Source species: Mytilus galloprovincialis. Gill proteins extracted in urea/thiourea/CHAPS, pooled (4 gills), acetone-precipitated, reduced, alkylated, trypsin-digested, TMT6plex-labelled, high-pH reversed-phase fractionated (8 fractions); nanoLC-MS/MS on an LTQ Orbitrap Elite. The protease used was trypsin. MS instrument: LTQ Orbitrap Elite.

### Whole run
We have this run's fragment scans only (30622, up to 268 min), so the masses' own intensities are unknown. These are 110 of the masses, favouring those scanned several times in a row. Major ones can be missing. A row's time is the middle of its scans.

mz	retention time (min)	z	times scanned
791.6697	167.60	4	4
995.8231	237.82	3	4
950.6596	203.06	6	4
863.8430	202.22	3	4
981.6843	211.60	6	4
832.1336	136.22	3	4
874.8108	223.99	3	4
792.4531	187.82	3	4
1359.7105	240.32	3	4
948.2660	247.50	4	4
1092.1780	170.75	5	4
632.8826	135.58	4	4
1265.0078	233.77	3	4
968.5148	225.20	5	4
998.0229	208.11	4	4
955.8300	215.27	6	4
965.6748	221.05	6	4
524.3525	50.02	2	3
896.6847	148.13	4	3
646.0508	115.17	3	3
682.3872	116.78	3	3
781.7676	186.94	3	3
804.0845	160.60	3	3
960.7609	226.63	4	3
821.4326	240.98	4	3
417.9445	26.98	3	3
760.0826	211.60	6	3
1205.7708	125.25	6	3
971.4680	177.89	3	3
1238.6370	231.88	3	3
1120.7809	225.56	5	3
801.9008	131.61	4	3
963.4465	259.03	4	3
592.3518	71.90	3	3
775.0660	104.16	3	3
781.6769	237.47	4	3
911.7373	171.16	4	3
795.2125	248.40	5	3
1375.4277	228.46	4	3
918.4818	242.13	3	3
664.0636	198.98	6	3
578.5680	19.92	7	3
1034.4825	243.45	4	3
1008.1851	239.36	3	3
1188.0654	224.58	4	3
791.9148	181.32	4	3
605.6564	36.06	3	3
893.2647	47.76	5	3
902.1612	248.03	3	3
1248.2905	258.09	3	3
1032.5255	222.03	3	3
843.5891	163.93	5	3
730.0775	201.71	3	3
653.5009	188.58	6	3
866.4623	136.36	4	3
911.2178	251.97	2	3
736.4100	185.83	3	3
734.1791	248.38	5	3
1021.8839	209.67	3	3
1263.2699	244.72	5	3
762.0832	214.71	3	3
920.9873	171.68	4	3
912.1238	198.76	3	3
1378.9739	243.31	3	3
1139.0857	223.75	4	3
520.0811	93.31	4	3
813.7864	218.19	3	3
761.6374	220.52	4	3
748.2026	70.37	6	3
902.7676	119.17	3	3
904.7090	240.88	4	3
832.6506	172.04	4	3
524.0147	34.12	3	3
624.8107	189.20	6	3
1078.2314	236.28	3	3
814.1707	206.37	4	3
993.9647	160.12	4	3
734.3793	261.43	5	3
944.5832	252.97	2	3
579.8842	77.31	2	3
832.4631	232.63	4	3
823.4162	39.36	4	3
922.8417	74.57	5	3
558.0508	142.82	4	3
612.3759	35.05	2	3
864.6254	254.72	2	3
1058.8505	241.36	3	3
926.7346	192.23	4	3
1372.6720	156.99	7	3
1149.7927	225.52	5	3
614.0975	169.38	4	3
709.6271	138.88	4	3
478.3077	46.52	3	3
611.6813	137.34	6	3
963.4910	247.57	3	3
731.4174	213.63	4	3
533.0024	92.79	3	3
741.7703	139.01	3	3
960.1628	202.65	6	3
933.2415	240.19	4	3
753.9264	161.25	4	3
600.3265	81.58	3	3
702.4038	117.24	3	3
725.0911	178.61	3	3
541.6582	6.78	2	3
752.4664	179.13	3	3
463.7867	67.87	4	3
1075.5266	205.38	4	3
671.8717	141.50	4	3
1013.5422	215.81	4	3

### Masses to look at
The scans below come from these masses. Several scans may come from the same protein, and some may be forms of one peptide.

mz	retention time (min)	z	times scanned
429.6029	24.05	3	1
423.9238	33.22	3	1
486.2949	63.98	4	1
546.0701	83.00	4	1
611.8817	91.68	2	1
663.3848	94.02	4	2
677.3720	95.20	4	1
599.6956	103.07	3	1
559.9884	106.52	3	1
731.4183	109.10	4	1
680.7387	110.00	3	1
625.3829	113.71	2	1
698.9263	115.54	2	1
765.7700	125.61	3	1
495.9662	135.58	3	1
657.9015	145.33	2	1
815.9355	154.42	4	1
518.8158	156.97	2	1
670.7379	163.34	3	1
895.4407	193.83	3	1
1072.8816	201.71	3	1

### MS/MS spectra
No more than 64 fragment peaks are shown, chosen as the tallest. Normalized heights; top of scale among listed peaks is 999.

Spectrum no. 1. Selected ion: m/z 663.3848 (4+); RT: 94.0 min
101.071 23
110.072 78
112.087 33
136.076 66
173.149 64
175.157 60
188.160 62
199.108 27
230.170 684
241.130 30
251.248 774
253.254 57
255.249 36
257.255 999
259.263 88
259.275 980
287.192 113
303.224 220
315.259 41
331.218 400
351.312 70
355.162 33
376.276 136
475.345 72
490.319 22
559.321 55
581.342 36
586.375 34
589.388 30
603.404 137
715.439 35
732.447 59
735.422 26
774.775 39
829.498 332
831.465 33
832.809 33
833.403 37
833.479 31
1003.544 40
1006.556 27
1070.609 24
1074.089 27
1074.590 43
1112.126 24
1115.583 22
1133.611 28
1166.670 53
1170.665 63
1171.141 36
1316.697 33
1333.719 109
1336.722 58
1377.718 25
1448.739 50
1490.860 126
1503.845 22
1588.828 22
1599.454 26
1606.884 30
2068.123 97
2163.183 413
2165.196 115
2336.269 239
Assignment: (+229.16)-TPPYK(+229.16)DQYITRPEQVK(+229.16)
Match probability: 0.99
Protein: RHD domain-containing protein (MGAL_10B092256A, A0A8B6BWC1)
Identified fragments: Q immonium at 101.071, R-NH3 immonium at 112.087, Y immonium at 136.076, whole tag at 230.170, a1 at 303.224, b1 at 331.218, PEQ internal at 355.162, y1 at 376.276, y2 at 475.345, y3-NH3 at 586.375, y3 at 603.404, PPYK(+229.16) internal at 715.439, y4 at 732.447, y5 at 829.498, y14++ at 1112.126, y10 at 1490.860

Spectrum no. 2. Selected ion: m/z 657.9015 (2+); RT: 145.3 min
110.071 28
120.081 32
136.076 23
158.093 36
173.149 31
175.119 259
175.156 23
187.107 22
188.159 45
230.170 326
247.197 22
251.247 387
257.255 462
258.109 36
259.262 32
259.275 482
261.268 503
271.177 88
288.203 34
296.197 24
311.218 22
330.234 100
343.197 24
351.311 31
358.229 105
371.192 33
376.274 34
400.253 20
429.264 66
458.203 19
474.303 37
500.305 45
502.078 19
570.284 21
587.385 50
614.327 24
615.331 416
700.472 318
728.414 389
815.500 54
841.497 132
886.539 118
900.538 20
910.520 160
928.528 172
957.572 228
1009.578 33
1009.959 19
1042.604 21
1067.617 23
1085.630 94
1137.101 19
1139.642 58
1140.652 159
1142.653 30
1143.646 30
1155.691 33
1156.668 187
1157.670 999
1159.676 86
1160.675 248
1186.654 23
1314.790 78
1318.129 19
Assignment: (+229.16)-QAADLISVLR
Match probability: 0.99
Protein: RNA helicase (MGAL_10B000957, A0A8B6EXN2)
Identified fragments: y1-NH3 at 158.093, y1 at 175.119, whole tag at 230.170, AAD internal at 258.109, y2-NH3 at 271.177, y2 at 288.203, a1 at 330.234, b1 at 358.229, AADL internal at 371.192, b2 at 429.264, y4 at 474.303, b3 at 500.305, y5 at 587.385, b4 at 615.331, y6 at 700.472, b5 at 728.414, y7 at 815.500, b6 at 841.497, y8 at 886.539, a7 at 900.538, b7-H2O at 910.520, b7 at 928.528, y9 at 957.572, prec at 1314.790

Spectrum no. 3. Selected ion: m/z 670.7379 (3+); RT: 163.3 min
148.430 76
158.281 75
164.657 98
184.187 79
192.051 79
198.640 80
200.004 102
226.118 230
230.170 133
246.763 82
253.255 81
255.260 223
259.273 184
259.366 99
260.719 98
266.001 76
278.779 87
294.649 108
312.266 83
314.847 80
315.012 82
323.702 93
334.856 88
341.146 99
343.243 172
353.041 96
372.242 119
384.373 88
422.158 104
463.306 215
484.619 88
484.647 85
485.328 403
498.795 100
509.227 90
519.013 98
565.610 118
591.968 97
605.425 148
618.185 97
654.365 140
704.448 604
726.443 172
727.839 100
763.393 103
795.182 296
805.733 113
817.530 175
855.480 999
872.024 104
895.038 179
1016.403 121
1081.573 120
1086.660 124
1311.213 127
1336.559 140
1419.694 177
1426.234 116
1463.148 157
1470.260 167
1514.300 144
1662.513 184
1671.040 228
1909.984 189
Assignment: (+229.16)-AALPSADPQLLGAISK(+229.16)
Match probability: 0.90
Protein: Thymosin beta (MGAL_10B004180, A0A8B6DFA7)
Identified fragments: whole tag at 230.170, DPQ internal at 341.146, b2 at 372.242, y2 at 463.306, b3 at 485.328, y5 at 704.448, y6 at 817.530, b7 at 855.480

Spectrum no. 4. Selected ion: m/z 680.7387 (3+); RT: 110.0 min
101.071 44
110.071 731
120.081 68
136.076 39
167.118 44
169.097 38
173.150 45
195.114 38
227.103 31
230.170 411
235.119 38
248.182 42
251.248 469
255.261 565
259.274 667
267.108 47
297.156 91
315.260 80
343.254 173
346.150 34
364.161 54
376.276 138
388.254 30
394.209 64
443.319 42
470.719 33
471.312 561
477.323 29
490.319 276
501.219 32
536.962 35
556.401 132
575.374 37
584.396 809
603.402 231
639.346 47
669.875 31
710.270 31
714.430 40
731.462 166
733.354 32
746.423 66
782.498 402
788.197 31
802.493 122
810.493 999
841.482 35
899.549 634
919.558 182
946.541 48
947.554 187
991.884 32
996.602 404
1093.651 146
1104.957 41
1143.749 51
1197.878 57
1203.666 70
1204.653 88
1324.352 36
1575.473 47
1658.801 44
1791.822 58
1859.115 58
Assignment: (+229.16)-IQLPEHPPPAQINK(+229.16)
Match probability: 0.99
Protein: Serine/threonine-protein phosphatase 2A regulatory subunit B (MGAL_10B068260, A0A8B6EUJ4)
Identified fragments: Q immonium at 101.071, H immonium at 110.071, PP-CO internal at 167.118, PA internal at 169.097, PP internal at 195.114, PE internal at 227.103, whole tag at 230.170, HP internal at 235.119, EH internal at 267.108, PAQ internal at 297.156, a1 at 315.260, b1 at 343.254, PEH-H2O internal at 346.150, PEH internal at 364.161, y1 at 376.276, PPAQ internal at 394.209, a2 at 443.319, b2 at 471.312, y2 at 490.319, a3 at 556.401, b3 at 584.396, y3 at 603.402, y4-NH3 at 714.430, y4 at 731.462, a5 at 782.498, y5 at 802.493, b5 at 810.493, y6 at 899.549, a6 at 919.558, b6 at 947.554, y7 at 996.602, y8 at 1093.651

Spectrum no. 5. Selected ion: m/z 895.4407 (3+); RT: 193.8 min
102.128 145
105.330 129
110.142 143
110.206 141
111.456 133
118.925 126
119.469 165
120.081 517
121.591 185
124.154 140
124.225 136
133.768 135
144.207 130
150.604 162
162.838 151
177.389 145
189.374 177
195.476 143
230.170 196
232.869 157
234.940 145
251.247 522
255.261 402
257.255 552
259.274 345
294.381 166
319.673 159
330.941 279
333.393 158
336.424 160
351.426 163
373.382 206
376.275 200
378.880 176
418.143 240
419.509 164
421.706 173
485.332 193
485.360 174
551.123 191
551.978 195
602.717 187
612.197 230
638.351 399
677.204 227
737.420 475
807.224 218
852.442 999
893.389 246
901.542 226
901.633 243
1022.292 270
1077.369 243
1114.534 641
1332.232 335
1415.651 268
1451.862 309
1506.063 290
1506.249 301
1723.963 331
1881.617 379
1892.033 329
Assignment: (+229.16)-GFGFVDFDSAEAAQSAFNAM(+15.99)K(+229.16)
Match probability: 0.90
Protein: Nucleolin (MGAL_10B047439, A0A8B6EPX2)
Identified fragments: F immonium at 120.081, whole tag at 230.170, y1 at 376.275, b4 at 638.351, b5 at 737.420, b6 at 852.442, b8 at 1114.534

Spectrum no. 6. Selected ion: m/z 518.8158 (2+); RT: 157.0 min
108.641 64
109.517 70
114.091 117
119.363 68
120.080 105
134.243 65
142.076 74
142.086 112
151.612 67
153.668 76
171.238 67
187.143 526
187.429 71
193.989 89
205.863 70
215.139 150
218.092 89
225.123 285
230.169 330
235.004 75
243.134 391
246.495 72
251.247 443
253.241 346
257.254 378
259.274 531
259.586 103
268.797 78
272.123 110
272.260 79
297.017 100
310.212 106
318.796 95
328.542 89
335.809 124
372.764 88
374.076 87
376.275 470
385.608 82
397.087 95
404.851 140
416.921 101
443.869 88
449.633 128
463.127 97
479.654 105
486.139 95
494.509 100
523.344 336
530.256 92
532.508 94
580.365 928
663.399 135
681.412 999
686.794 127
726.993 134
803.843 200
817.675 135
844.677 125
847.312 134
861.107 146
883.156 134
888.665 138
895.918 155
Assignment: (+42.01)-VTITGFK(+229.16)
Match probability: 0.99
Protein: SEA domain-containing protein (MGAL_10B007096, A0A8B6GMY8)
Identified fragments: a1 at 114.091, F immonium at 120.080, b1 at 142.086, a2 at 215.139, b2-H2O at 225.123, whole tag at 230.169, b2 at 243.134, y1 at 376.275, y2 at 523.344, y3 at 580.365, y4-H2O at 663.399, y4 at 681.412

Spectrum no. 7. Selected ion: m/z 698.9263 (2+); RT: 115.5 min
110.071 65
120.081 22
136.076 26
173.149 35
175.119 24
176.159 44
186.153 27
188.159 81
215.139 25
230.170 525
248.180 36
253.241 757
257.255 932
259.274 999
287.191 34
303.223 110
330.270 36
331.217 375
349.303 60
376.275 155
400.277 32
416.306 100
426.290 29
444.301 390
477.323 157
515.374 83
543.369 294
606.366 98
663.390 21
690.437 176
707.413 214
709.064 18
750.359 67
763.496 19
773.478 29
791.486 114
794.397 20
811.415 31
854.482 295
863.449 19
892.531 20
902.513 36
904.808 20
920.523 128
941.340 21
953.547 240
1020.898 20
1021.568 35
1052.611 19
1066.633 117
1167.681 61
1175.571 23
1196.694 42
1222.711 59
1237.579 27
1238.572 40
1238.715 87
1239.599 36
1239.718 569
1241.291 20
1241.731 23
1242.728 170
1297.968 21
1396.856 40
Assignment: (+229.16)-TIVFTETK(+229.16)
Match probability: 0.99
Protein: RNA helicase (MGAL_10B000957, A0A8B6EXN2)
Identified fragments: F immonium at 120.081, whole tag at 230.170, a1 at 303.223, b1 at 331.217, y1 at 376.275, a2 at 416.306, b2-H2O at 426.290, b2 at 444.301, y2 at 477.323, a3 at 515.374, b3 at 543.369, y3 at 606.366, b4 at 690.437, y4 at 707.413, b5-H2O at 773.478, b5 at 791.486, y5 at 854.482, a6 at 892.531, b6-H2O at 902.513, b6 at 920.523, y6 at 953.547, b7 at 1021.568, y7 at 1066.633

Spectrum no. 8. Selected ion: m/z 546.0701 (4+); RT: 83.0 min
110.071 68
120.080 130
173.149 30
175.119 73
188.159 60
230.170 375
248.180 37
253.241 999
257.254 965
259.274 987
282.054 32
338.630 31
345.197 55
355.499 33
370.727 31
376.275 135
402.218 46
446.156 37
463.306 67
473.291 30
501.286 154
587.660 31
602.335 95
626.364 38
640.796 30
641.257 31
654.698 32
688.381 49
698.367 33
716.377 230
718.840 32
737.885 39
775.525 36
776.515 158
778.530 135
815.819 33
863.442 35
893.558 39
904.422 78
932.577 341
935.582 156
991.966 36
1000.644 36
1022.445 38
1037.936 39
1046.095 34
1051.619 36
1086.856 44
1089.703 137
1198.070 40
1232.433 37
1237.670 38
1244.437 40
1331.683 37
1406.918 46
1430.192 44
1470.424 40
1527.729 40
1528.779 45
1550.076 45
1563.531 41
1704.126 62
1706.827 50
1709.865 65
Assignment: (+229.16)-DGVTNFNRN(+0.98)SLK(+229.16)K(+229.16)
Match probability: 0.45
Alternative assignments: (+229.16)-DGVTNFN(+0.98)RNSLK(+229.16)K(+229.16) (0.35); other (0.20)
Protein: Thymosin beta (MGAL_10B004180, A0A8B6DFA7), if the peptide is right
Identified fragments (best match): F immonium at 120.080, whole tag at 230.170, b1 at 345.197, y1 at 376.275, b2 at 402.218, a3 at 473.291, b3 at 501.286, b4 at 602.335, a5 at 688.381, b5-H2O at 698.367, b5 at 716.377, b6 at 863.442

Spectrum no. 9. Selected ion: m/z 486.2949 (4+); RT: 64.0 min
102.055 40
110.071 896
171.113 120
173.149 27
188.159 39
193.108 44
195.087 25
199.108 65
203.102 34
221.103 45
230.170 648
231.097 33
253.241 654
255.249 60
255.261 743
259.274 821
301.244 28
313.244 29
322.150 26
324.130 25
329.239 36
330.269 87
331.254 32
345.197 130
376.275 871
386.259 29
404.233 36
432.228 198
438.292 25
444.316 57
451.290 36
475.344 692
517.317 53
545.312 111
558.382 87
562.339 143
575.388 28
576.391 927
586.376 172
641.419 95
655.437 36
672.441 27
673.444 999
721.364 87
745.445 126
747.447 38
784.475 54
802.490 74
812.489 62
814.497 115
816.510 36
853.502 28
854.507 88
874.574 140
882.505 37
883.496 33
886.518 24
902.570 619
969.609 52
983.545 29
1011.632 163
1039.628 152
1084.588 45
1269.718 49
Assignment: (+229.16)-DSLK(+229.16)HTEPTVK(+229.16)
Match probability: 0.99
Protein: Thymosin beta (MGAL_10B004180, A0A8B6DFA7)
Identified fragments: E immonium at 102.055, H immonium at 110.071, PT-CO internal at 171.113, PT internal at 199.108, TE-CO internal at 203.102, whole tag at 230.170, TE internal at 231.097, b1 at 345.197, y1 at 376.275, a2 at 404.233, b2 at 432.228, y2 at 475.344, a3 at 517.317, b3 at 545.312, y3-H2O at 558.382, y3 at 576.391, y4-H2O at 655.437, y4 at 673.444, y5-H2O at 784.475, y5 at 802.490, a4 at 874.574, b4 at 902.570, a5 at 1011.632, b5 at 1039.628, b7 at 1269.718

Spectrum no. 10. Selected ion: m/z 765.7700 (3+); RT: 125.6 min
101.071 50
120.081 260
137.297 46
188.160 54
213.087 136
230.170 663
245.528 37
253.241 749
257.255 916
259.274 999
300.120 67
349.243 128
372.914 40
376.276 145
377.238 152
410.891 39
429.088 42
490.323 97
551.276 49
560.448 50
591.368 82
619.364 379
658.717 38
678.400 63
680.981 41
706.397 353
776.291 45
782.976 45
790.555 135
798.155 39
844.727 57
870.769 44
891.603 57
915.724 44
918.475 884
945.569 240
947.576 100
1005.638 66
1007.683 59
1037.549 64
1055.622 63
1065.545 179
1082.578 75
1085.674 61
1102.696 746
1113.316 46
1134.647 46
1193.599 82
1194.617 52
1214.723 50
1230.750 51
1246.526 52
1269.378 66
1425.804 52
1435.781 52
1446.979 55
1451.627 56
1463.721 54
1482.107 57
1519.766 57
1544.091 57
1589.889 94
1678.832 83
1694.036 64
Assignment: (+229.16)-FLESPDFQPNTGK(+229.16)K(+229.16)
Match probability: 0.99
Protein: Serine/threonine-protein phosphatase 2A regulatory subunit B (MGAL_10B068260, A0A8B6EUJ4)
Identified fragments: Q immonium at 101.071, F immonium at 120.081, PD internal at 213.087, whole tag at 230.170, SPD internal at 300.120, a1 at 349.243, y1 at 376.276, b1 at 377.238, b2 at 490.323, a3 at 591.368, b3 at 619.364, a4 at 678.400, b4 at 706.397, y3 at 790.555, y4 at 891.603, b6 at 918.475, y5 at 1005.638, a7 at 1037.549, b7 at 1065.545, y6-NH3 at 1085.674, y6 at 1102.696, b8 at 1193.599, y7 at 1230.750, y10 at 1589.889

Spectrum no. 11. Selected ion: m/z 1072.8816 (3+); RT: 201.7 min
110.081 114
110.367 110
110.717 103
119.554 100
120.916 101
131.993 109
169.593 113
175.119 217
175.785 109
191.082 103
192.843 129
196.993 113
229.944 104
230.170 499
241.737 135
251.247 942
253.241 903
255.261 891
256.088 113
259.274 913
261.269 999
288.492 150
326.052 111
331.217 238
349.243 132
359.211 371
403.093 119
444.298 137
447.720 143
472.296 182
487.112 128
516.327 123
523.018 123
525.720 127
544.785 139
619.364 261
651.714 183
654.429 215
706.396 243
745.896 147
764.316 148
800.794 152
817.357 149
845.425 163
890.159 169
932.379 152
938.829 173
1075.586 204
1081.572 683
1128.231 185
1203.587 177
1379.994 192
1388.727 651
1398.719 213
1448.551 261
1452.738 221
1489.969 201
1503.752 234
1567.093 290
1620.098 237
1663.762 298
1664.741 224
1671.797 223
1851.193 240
Assignment: (+229.16)-EIFSLFDK(+229.16)DC(+57.02)DGC(+57.02)ISTSELGPVLR
Match probability: 0.90
Protein: Calmodulin (MGAL_10B060266, A0A8B6C2H4)
Identified fragments: y1 at 175.119, whole tag at 230.170, a1 at 331.217, b1 at 359.211, a2 at 444.298, b2 at 472.296, b3 at 619.364, y6 at 654.429, b4 at 706.396, b7 at 1081.572, y13 at 1388.727, y14 at 1503.752, y15 at 1663.762

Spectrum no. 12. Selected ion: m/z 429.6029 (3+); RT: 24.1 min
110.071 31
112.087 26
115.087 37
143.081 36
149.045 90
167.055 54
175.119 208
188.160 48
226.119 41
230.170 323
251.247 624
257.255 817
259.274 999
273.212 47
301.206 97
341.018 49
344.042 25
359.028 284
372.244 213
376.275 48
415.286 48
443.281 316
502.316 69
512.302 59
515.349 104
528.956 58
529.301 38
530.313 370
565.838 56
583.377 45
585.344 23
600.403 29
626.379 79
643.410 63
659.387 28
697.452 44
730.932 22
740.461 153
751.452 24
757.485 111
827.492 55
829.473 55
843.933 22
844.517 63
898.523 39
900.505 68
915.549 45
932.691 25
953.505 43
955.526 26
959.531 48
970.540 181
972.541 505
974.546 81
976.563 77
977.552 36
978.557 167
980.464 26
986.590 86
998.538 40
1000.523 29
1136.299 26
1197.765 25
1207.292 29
Assignment: (+229.16)-AAASPQK(+229.16)R
Match probability: 0.99
Protein: Nucleolin (MGAL_10B047439, A0A8B6EPX2)
Identified fragments: R-NH3 immonium at 112.087, y1 at 175.119, whole tag at 230.170, a1 at 273.212, b1 at 301.206, b2 at 372.244, a3 at 415.286, b3 at 443.281, a4 at 502.316, b4-H2O at 512.302, y2-NH3 at 515.349, b4 at 530.313, PQK(+229.16) internal at 583.377, y3-NH3 at 643.410, y4-NH3 at 740.461, y4 at 757.485, y5-NH3 at 827.492, y5 at 844.517, y6-NH3 at 898.523, y6 at 915.549, y7 at 986.590

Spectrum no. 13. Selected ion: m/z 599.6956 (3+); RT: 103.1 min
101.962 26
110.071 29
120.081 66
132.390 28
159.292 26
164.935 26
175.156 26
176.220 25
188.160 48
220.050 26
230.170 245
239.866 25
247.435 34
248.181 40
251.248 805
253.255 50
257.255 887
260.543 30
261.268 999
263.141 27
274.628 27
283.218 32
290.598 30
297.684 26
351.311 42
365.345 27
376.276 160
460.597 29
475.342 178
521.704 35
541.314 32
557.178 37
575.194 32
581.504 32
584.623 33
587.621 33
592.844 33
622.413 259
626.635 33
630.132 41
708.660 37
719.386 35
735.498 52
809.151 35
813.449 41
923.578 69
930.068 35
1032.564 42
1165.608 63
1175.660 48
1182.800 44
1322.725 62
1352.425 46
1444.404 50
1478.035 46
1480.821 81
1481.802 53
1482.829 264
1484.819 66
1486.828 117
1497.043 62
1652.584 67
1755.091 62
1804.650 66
Assignment: (+229.16)-GK(+229.16)DDSTLFVK(+229.16)
Match probability: 0.90
Protein: Nucleolin (MGAL_10B047439, A0A8B6EPX2)
Identified fragments: F immonium at 120.081, whole tag at 230.170, y1 at 376.276, y2 at 475.342, y3 at 622.413, y4 at 735.498, y6 at 923.578, b7 at 1175.660, b8 at 1322.725

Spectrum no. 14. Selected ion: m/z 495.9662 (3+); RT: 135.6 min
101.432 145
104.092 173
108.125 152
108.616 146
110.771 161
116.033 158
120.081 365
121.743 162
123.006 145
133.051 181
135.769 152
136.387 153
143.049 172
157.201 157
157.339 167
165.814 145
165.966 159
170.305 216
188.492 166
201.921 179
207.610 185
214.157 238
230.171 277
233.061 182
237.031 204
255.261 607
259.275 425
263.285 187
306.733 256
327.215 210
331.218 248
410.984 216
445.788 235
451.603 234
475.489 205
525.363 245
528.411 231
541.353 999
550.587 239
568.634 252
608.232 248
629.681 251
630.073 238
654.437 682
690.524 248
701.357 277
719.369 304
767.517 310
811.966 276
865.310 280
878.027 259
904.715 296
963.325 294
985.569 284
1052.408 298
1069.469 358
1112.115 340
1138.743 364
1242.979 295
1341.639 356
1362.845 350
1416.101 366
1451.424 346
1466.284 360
Assignment: (+229.16)-TPILIATDVASR
Match probability: 0.90
Protein: RNA helicase (MGAL_10B000957, A0A8B6EXN2)
Identified fragments: whole tag at 230.171, b1 at 331.218, b3 at 541.353, b4 at 654.437, y7-H2O at 701.357, y7 at 719.369, b5 at 767.517

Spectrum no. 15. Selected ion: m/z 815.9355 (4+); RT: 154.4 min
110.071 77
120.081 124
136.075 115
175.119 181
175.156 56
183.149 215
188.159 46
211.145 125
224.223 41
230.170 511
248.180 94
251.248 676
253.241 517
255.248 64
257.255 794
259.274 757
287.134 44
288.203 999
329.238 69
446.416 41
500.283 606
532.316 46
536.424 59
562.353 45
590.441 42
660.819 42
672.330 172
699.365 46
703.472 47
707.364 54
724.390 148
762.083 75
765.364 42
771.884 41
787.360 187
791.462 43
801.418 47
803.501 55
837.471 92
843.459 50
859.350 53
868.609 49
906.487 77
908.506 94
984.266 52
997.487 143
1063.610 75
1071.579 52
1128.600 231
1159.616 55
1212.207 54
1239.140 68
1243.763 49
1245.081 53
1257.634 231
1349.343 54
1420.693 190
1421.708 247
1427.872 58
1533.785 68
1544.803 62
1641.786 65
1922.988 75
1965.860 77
Assignment: (+229.16)-VFK(+229.16)DDGGYGFQFSK(+229.16)PIN(+0.98)GDPDIR
Match probability: 0.80
Alternative assignments: other (0.20)
Protein: Outer membrane protein insertion porin family (MGAL_10B019487, A0A8B6BL78), if the peptide is right
Identified fragments: F immonium at 120.081, Y immonium at 136.075, y1 at 175.119, whole tag at 230.170, y2 at 288.203, b1 at 329.238, y4 at 500.283, b5++ at 532.316, y6 at 672.330, b9++ at 699.365, y7 at 787.360, y9 at 997.487, b5 at 1063.610, b10 at 1544.803

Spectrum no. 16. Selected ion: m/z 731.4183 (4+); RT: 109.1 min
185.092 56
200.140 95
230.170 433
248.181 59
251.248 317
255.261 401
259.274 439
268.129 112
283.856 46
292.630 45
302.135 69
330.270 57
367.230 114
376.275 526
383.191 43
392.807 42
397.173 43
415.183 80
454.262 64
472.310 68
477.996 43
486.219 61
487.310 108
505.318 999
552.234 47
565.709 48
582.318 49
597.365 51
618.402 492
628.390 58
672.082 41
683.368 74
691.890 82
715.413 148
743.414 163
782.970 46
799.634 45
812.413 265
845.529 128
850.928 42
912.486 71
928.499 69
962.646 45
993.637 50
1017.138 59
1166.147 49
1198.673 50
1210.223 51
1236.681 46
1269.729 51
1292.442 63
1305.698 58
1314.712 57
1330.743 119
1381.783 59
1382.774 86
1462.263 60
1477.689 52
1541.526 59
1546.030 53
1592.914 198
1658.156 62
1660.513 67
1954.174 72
Assignment: (+229.16)-HSQTEVK(+229.16)NPLPSTEAINLEK(+229.16)
Match probability: 0.99
Protein: Thymosin beta (MGAL_10B004180, A0A8B6DFA7)
Identified fragments: PS internal at 185.092, whole tag at 230.170, TEA internal at 302.135, b1 at 367.230, y1 at 376.275, PSTE internal at 415.183, b2 at 454.262, K(+229.16)N internal at 472.310, PSTEA internal at 486.219, y2-H2O at 487.310, y2 at 505.318, b3 at 582.318, y3 at 618.402, b4 at 683.368, b8++ at 691.890, y4-NH3 at 715.413, b5 at 812.413, y5 at 845.529, y10 at 1330.743, b8 at 1382.774, b10 at 1592.914

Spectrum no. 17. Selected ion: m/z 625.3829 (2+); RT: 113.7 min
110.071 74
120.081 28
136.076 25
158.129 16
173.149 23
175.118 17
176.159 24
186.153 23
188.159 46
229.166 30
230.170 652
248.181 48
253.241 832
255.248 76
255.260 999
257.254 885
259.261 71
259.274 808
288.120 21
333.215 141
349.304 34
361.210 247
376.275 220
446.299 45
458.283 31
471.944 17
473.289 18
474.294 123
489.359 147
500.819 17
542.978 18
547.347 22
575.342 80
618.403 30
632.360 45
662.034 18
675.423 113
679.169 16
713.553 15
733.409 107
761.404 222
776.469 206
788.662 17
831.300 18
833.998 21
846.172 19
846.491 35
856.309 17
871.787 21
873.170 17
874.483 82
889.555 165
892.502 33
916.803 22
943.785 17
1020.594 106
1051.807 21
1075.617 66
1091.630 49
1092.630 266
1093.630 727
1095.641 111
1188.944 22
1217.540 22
Assignment: (+229.16)-MLTGELK(+229.16)
Match probability: 0.99
Protein: Tryptophan--tRNA ligase, cytoplasmic (MGAL_10B021588, A0A8B6CDT5)
Identified fragments: whole tag at 230.170, TGE internal at 288.120, a1 at 333.215, b1 at 361.210, y1 at 376.275, a2 at 446.299, b2 at 474.294, y2 at 489.359, a3 at 547.347, b3 at 575.342, y3 at 618.403, b4 at 632.360, y4 at 675.423, a5 at 733.409, b5 at 761.404, y5 at 776.469, a6 at 846.491, b6 at 874.483, y6 at 889.555

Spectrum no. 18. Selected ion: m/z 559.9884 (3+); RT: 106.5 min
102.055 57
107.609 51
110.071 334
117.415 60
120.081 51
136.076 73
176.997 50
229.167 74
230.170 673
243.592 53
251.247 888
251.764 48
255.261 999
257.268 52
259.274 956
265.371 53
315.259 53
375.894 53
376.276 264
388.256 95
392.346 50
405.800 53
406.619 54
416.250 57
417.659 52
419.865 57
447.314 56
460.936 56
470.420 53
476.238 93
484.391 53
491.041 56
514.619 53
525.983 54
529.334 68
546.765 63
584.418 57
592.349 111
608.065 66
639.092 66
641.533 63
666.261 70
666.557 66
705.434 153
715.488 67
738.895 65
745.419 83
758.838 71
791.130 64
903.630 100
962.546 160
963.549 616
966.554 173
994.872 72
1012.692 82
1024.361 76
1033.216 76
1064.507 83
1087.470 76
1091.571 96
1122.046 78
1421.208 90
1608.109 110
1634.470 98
Assignment: none found

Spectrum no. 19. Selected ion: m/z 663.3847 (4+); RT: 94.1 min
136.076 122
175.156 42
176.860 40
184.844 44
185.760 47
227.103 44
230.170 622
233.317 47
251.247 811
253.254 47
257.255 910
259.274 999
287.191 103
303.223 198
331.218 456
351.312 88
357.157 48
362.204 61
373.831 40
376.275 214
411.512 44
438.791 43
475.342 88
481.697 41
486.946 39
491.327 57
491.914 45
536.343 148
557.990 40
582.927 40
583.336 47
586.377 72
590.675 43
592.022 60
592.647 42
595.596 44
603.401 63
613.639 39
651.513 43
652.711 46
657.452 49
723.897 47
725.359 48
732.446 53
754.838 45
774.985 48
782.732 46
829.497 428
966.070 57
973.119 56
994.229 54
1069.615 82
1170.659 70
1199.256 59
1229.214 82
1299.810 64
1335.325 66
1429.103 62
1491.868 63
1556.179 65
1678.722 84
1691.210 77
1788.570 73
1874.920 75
The same precursor as scan 1 and at about the same time. Shared peaks include that scan's b1, y1, y2, y3, y4 and y5.
Assignment: (+229.16)-TPPYK(+229.16)DQYITRPEQVK(+229.16)
Match probability: 0.90
Protein: RHD domain-containing protein (MGAL_10B092256A, A0A8B6BWC1)
Identified fragments: Y immonium at 136.076, whole tag at 230.170, a1 at 303.223, b1 at 331.218, y1 at 376.275, y2 at 475.342, y3-NH3 at 586.377, y3 at 603.401, y4 at 732.446, y5 at 829.497, y7-NH3 at 1069.615

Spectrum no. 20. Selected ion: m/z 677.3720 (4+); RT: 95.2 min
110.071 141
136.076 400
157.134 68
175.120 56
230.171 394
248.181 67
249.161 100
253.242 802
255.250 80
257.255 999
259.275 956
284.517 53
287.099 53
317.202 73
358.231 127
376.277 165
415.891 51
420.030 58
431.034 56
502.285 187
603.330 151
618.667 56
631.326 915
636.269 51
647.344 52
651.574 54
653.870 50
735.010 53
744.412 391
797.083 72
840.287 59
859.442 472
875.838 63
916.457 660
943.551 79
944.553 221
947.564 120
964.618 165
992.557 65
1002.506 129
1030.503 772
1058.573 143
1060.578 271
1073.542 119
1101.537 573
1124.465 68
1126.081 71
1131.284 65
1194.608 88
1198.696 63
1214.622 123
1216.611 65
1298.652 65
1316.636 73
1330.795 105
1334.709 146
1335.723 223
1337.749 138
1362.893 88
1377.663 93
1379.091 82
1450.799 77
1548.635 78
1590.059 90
Assignment: (+229.16)-QGSELDGNALYLDHSGSK(+229.16)K(+229.16)
Match probability: 0.99
Protein: Nucleolin (MGAL_10B047439, A0A8B6EPX2)
Identified fragments: H immonium at 110.071, Y immonium at 136.076, whole tag at 230.171, DGN internal at 287.099, b1 at 358.231, y1 at 376.277, b3 at 502.285, a4 at 603.330, b4 at 631.326, b5 at 744.412, b6 at 859.442, b7 at 916.457, y5 at 964.618, a8 at 1002.506, b8 at 1030.503, a9 at 1073.542, b9 at 1101.537, y7-H2O at 1198.696, b10 at 1214.622

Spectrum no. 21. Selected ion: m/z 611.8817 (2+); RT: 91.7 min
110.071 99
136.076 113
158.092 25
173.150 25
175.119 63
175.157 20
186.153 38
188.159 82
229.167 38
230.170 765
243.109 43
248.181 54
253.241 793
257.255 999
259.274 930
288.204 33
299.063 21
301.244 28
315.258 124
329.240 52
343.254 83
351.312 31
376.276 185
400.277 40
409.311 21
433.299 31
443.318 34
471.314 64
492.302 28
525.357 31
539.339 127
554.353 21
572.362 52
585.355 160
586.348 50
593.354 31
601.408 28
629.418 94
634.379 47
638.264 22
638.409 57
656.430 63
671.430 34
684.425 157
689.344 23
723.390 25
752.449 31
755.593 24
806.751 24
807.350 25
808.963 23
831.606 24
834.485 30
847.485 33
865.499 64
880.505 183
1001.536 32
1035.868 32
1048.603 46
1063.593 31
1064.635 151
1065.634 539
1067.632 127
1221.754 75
Assignment: (+229.16)-IGANVYK(+229.16)
Match probability: 0.99
Protein: Outer membrane protein insertion porin family (MGAL_10B019487, A0A8B6BL78)
Identified fragments: Y immonium at 136.076, whole tag at 230.170, a1 at 315.258, b1 at 343.254, y1 at 376.276, b2 at 400.277, a3 at 443.318, b3 at 471.314, y2 at 539.339, b4 at 585.355, y3 at 638.409, a5 at 656.430, b5 at 684.425, y4 at 752.449, b6 at 847.485, y6 at 880.505

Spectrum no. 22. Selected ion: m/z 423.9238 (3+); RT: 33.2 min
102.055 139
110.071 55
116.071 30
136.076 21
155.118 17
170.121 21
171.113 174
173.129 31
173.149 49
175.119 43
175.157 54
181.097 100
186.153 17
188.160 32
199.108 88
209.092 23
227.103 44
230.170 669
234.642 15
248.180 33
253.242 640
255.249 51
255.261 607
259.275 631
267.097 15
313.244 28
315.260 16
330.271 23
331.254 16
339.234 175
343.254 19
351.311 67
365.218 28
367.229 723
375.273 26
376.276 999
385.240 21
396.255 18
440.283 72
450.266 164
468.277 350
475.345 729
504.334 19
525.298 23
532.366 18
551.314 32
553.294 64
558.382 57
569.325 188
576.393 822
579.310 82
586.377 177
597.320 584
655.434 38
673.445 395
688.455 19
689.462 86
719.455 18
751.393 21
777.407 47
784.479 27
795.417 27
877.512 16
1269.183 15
Relative to scan 9, this peptide measures about 672.40 Da lighter. Recurring here: scan 9's y1, y2, y3 and y4. Moved by the same mass: that scan's b5 to 367.229 (b1 here), b7 to 597.320 (b3 here).
Assignment: (+229.16)-HTEPTVK(+229.16)
Match probability: 0.99
Protein: Thymosin beta (MGAL_10B004180, A0A8B6DFA7)
Identified fragments: E immonium at 102.055, H immonium at 110.071, PT-CO internal at 171.113, PT-H2O internal at 181.097, PT internal at 199.108, EP-H2O internal at 209.092, EP internal at 227.103, whole tag at 230.170, b2++ at 234.642, a1 at 339.234, b1 at 367.229, y1 at 376.276, a2 at 440.283, b2-H2O at 450.266, b2 at 468.277, y2 at 475.345, y3-H2O at 558.382, a3 at 569.325, y3 at 576.393, b3-H2O at 579.310, b3 at 597.320, y4-H2O at 655.434, y4 at 673.445, b5-H2O at 777.407, y5-H2O at 784.479, b5 at 795.417

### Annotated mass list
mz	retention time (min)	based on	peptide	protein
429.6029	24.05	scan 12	(+229.16)-AAASPQK(+229.16)R	Nucleolin (A0A8B6EPX2)
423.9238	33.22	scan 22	(+229.16)-HTEPTVK(+229.16)	Thymosin beta (A0A8B6DFA7)
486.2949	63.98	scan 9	(+229.16)-DSLK(+229.16)HTEPTVK(+229.16)	Thymosin beta (A0A8B6DFA7)
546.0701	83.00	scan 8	(+229.16)-DGVTNFNRN(+0.98)SLK(+229.16)K(+229.16) (only a guess)	Thymosin beta (A0A8B6DFA7), if the peptide is right
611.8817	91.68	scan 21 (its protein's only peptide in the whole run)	(+229.16)-IGANVYK(+229.16)	Outer membrane protein insertion porin family (A0A8B6BL78) (rests on one peptide)
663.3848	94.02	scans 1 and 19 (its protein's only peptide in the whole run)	(+229.16)-TPPYK(+229.16)DQYITRPEQVK(+229.16)	RHD domain-containing protein (A0A8B6BWC1) (rests on one peptide)
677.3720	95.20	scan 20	(+229.16)-QGSELDGNALYLDHSGSK(+229.16)K(+229.16)	Nucleolin (A0A8B6EPX2)
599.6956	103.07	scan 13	(+229.16)-GK(+229.16)DDSTLFVK(+229.16)	Nucleolin (A0A8B6EPX2)
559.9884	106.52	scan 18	unknown	-
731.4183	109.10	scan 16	(+229.16)-HSQTEVK(+229.16)NPLPSTEAINLEK(+229.16)	Thymosin beta (A0A8B6DFA7)
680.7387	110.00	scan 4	(+229.16)-IQLPEHPPPAQINK(+229.16)	Serine/threonine-protein phosphatase 2A regulatory subunit B (A0A8B6EUJ4)
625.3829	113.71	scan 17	(+229.16)-MLTGELK(+229.16)	Tryptophan--tRNA ligase, cytoplasmic (A0A8B6CDT5)
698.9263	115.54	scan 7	(+229.16)-TIVFTETK(+229.16)	RNA helicase (A0A8B6EXN2)
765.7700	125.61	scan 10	(+229.16)-FLESPDFQPNTGK(+229.16)K(+229.16)	Serine/threonine-protein phosphatase 2A regulatory subunit B (A0A8B6EUJ4)
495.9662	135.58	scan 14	(+229.16)-TPILIATDVASR	RNA helicase (A0A8B6EXN2)
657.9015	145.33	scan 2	(+229.16)-QAADLISVLR	RNA helicase (A0A8B6EXN2)
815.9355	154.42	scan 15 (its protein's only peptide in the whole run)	(+229.16)-VFK(+229.16)DDGGYGFQFSK(+229.16)PIN(+0.98)GDPDIR (uncertain)	Outer membrane protein insertion porin family (A0A8B6BL78), if the peptide is right (rests on one peptide)
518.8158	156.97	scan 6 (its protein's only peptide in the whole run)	(+42.01)-VTITGFK(+229.16)	SEA domain-containing protein (A0A8B6GMY8) (rests on one peptide)
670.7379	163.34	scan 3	(+229.16)-AALPSADPQLLGAISK(+229.16)	Thymosin beta (A0A8B6DFA7)
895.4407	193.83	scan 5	(+229.16)-GFGFVDFDSAEAAQSAFNAM(+15.99)K(+229.16)	Nucleolin (A0A8B6EPX2)
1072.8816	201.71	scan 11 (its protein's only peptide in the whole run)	(+229.16)-EIFSLFDK(+229.16)DC(+57.02)DGC(+57.02)ISTSELGPVLR	Calmodulin (A0A8B6C2H4) (rests on one peptide)

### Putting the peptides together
- Scans 2, 7 and 14: 3 peptides of RNA helicase (MGAL_10B000957, A0A8B6EXN2). These scans cover residues 390-397, 438-449 and 498-507 of its 731 residues.
- Scans 3, 9, 16 and 22: 4 peptides of Thymosin beta (MGAL_10B004180, A0A8B6DFA7). These scans cover residues 5-20, 142-161 and 176-186 of its 240 residues. Scan 8 may belong here too.
- Scans 4 and 10: 2 peptides of Serine/threonine-protein phosphatase 2A regulatory subunit B (MGAL_10B068260, A0A8B6EUJ4). These scans cover residues 314-327 and 475-488 of its 632 residues.
- Scans 5, 12, 13 and 20: 4 peptides of Nucleolin (MGAL_10B047439, A0A8B6EPX2). These scans cover residues 48-55, 322-331, 384-402 and 462-482 of its 569 residues.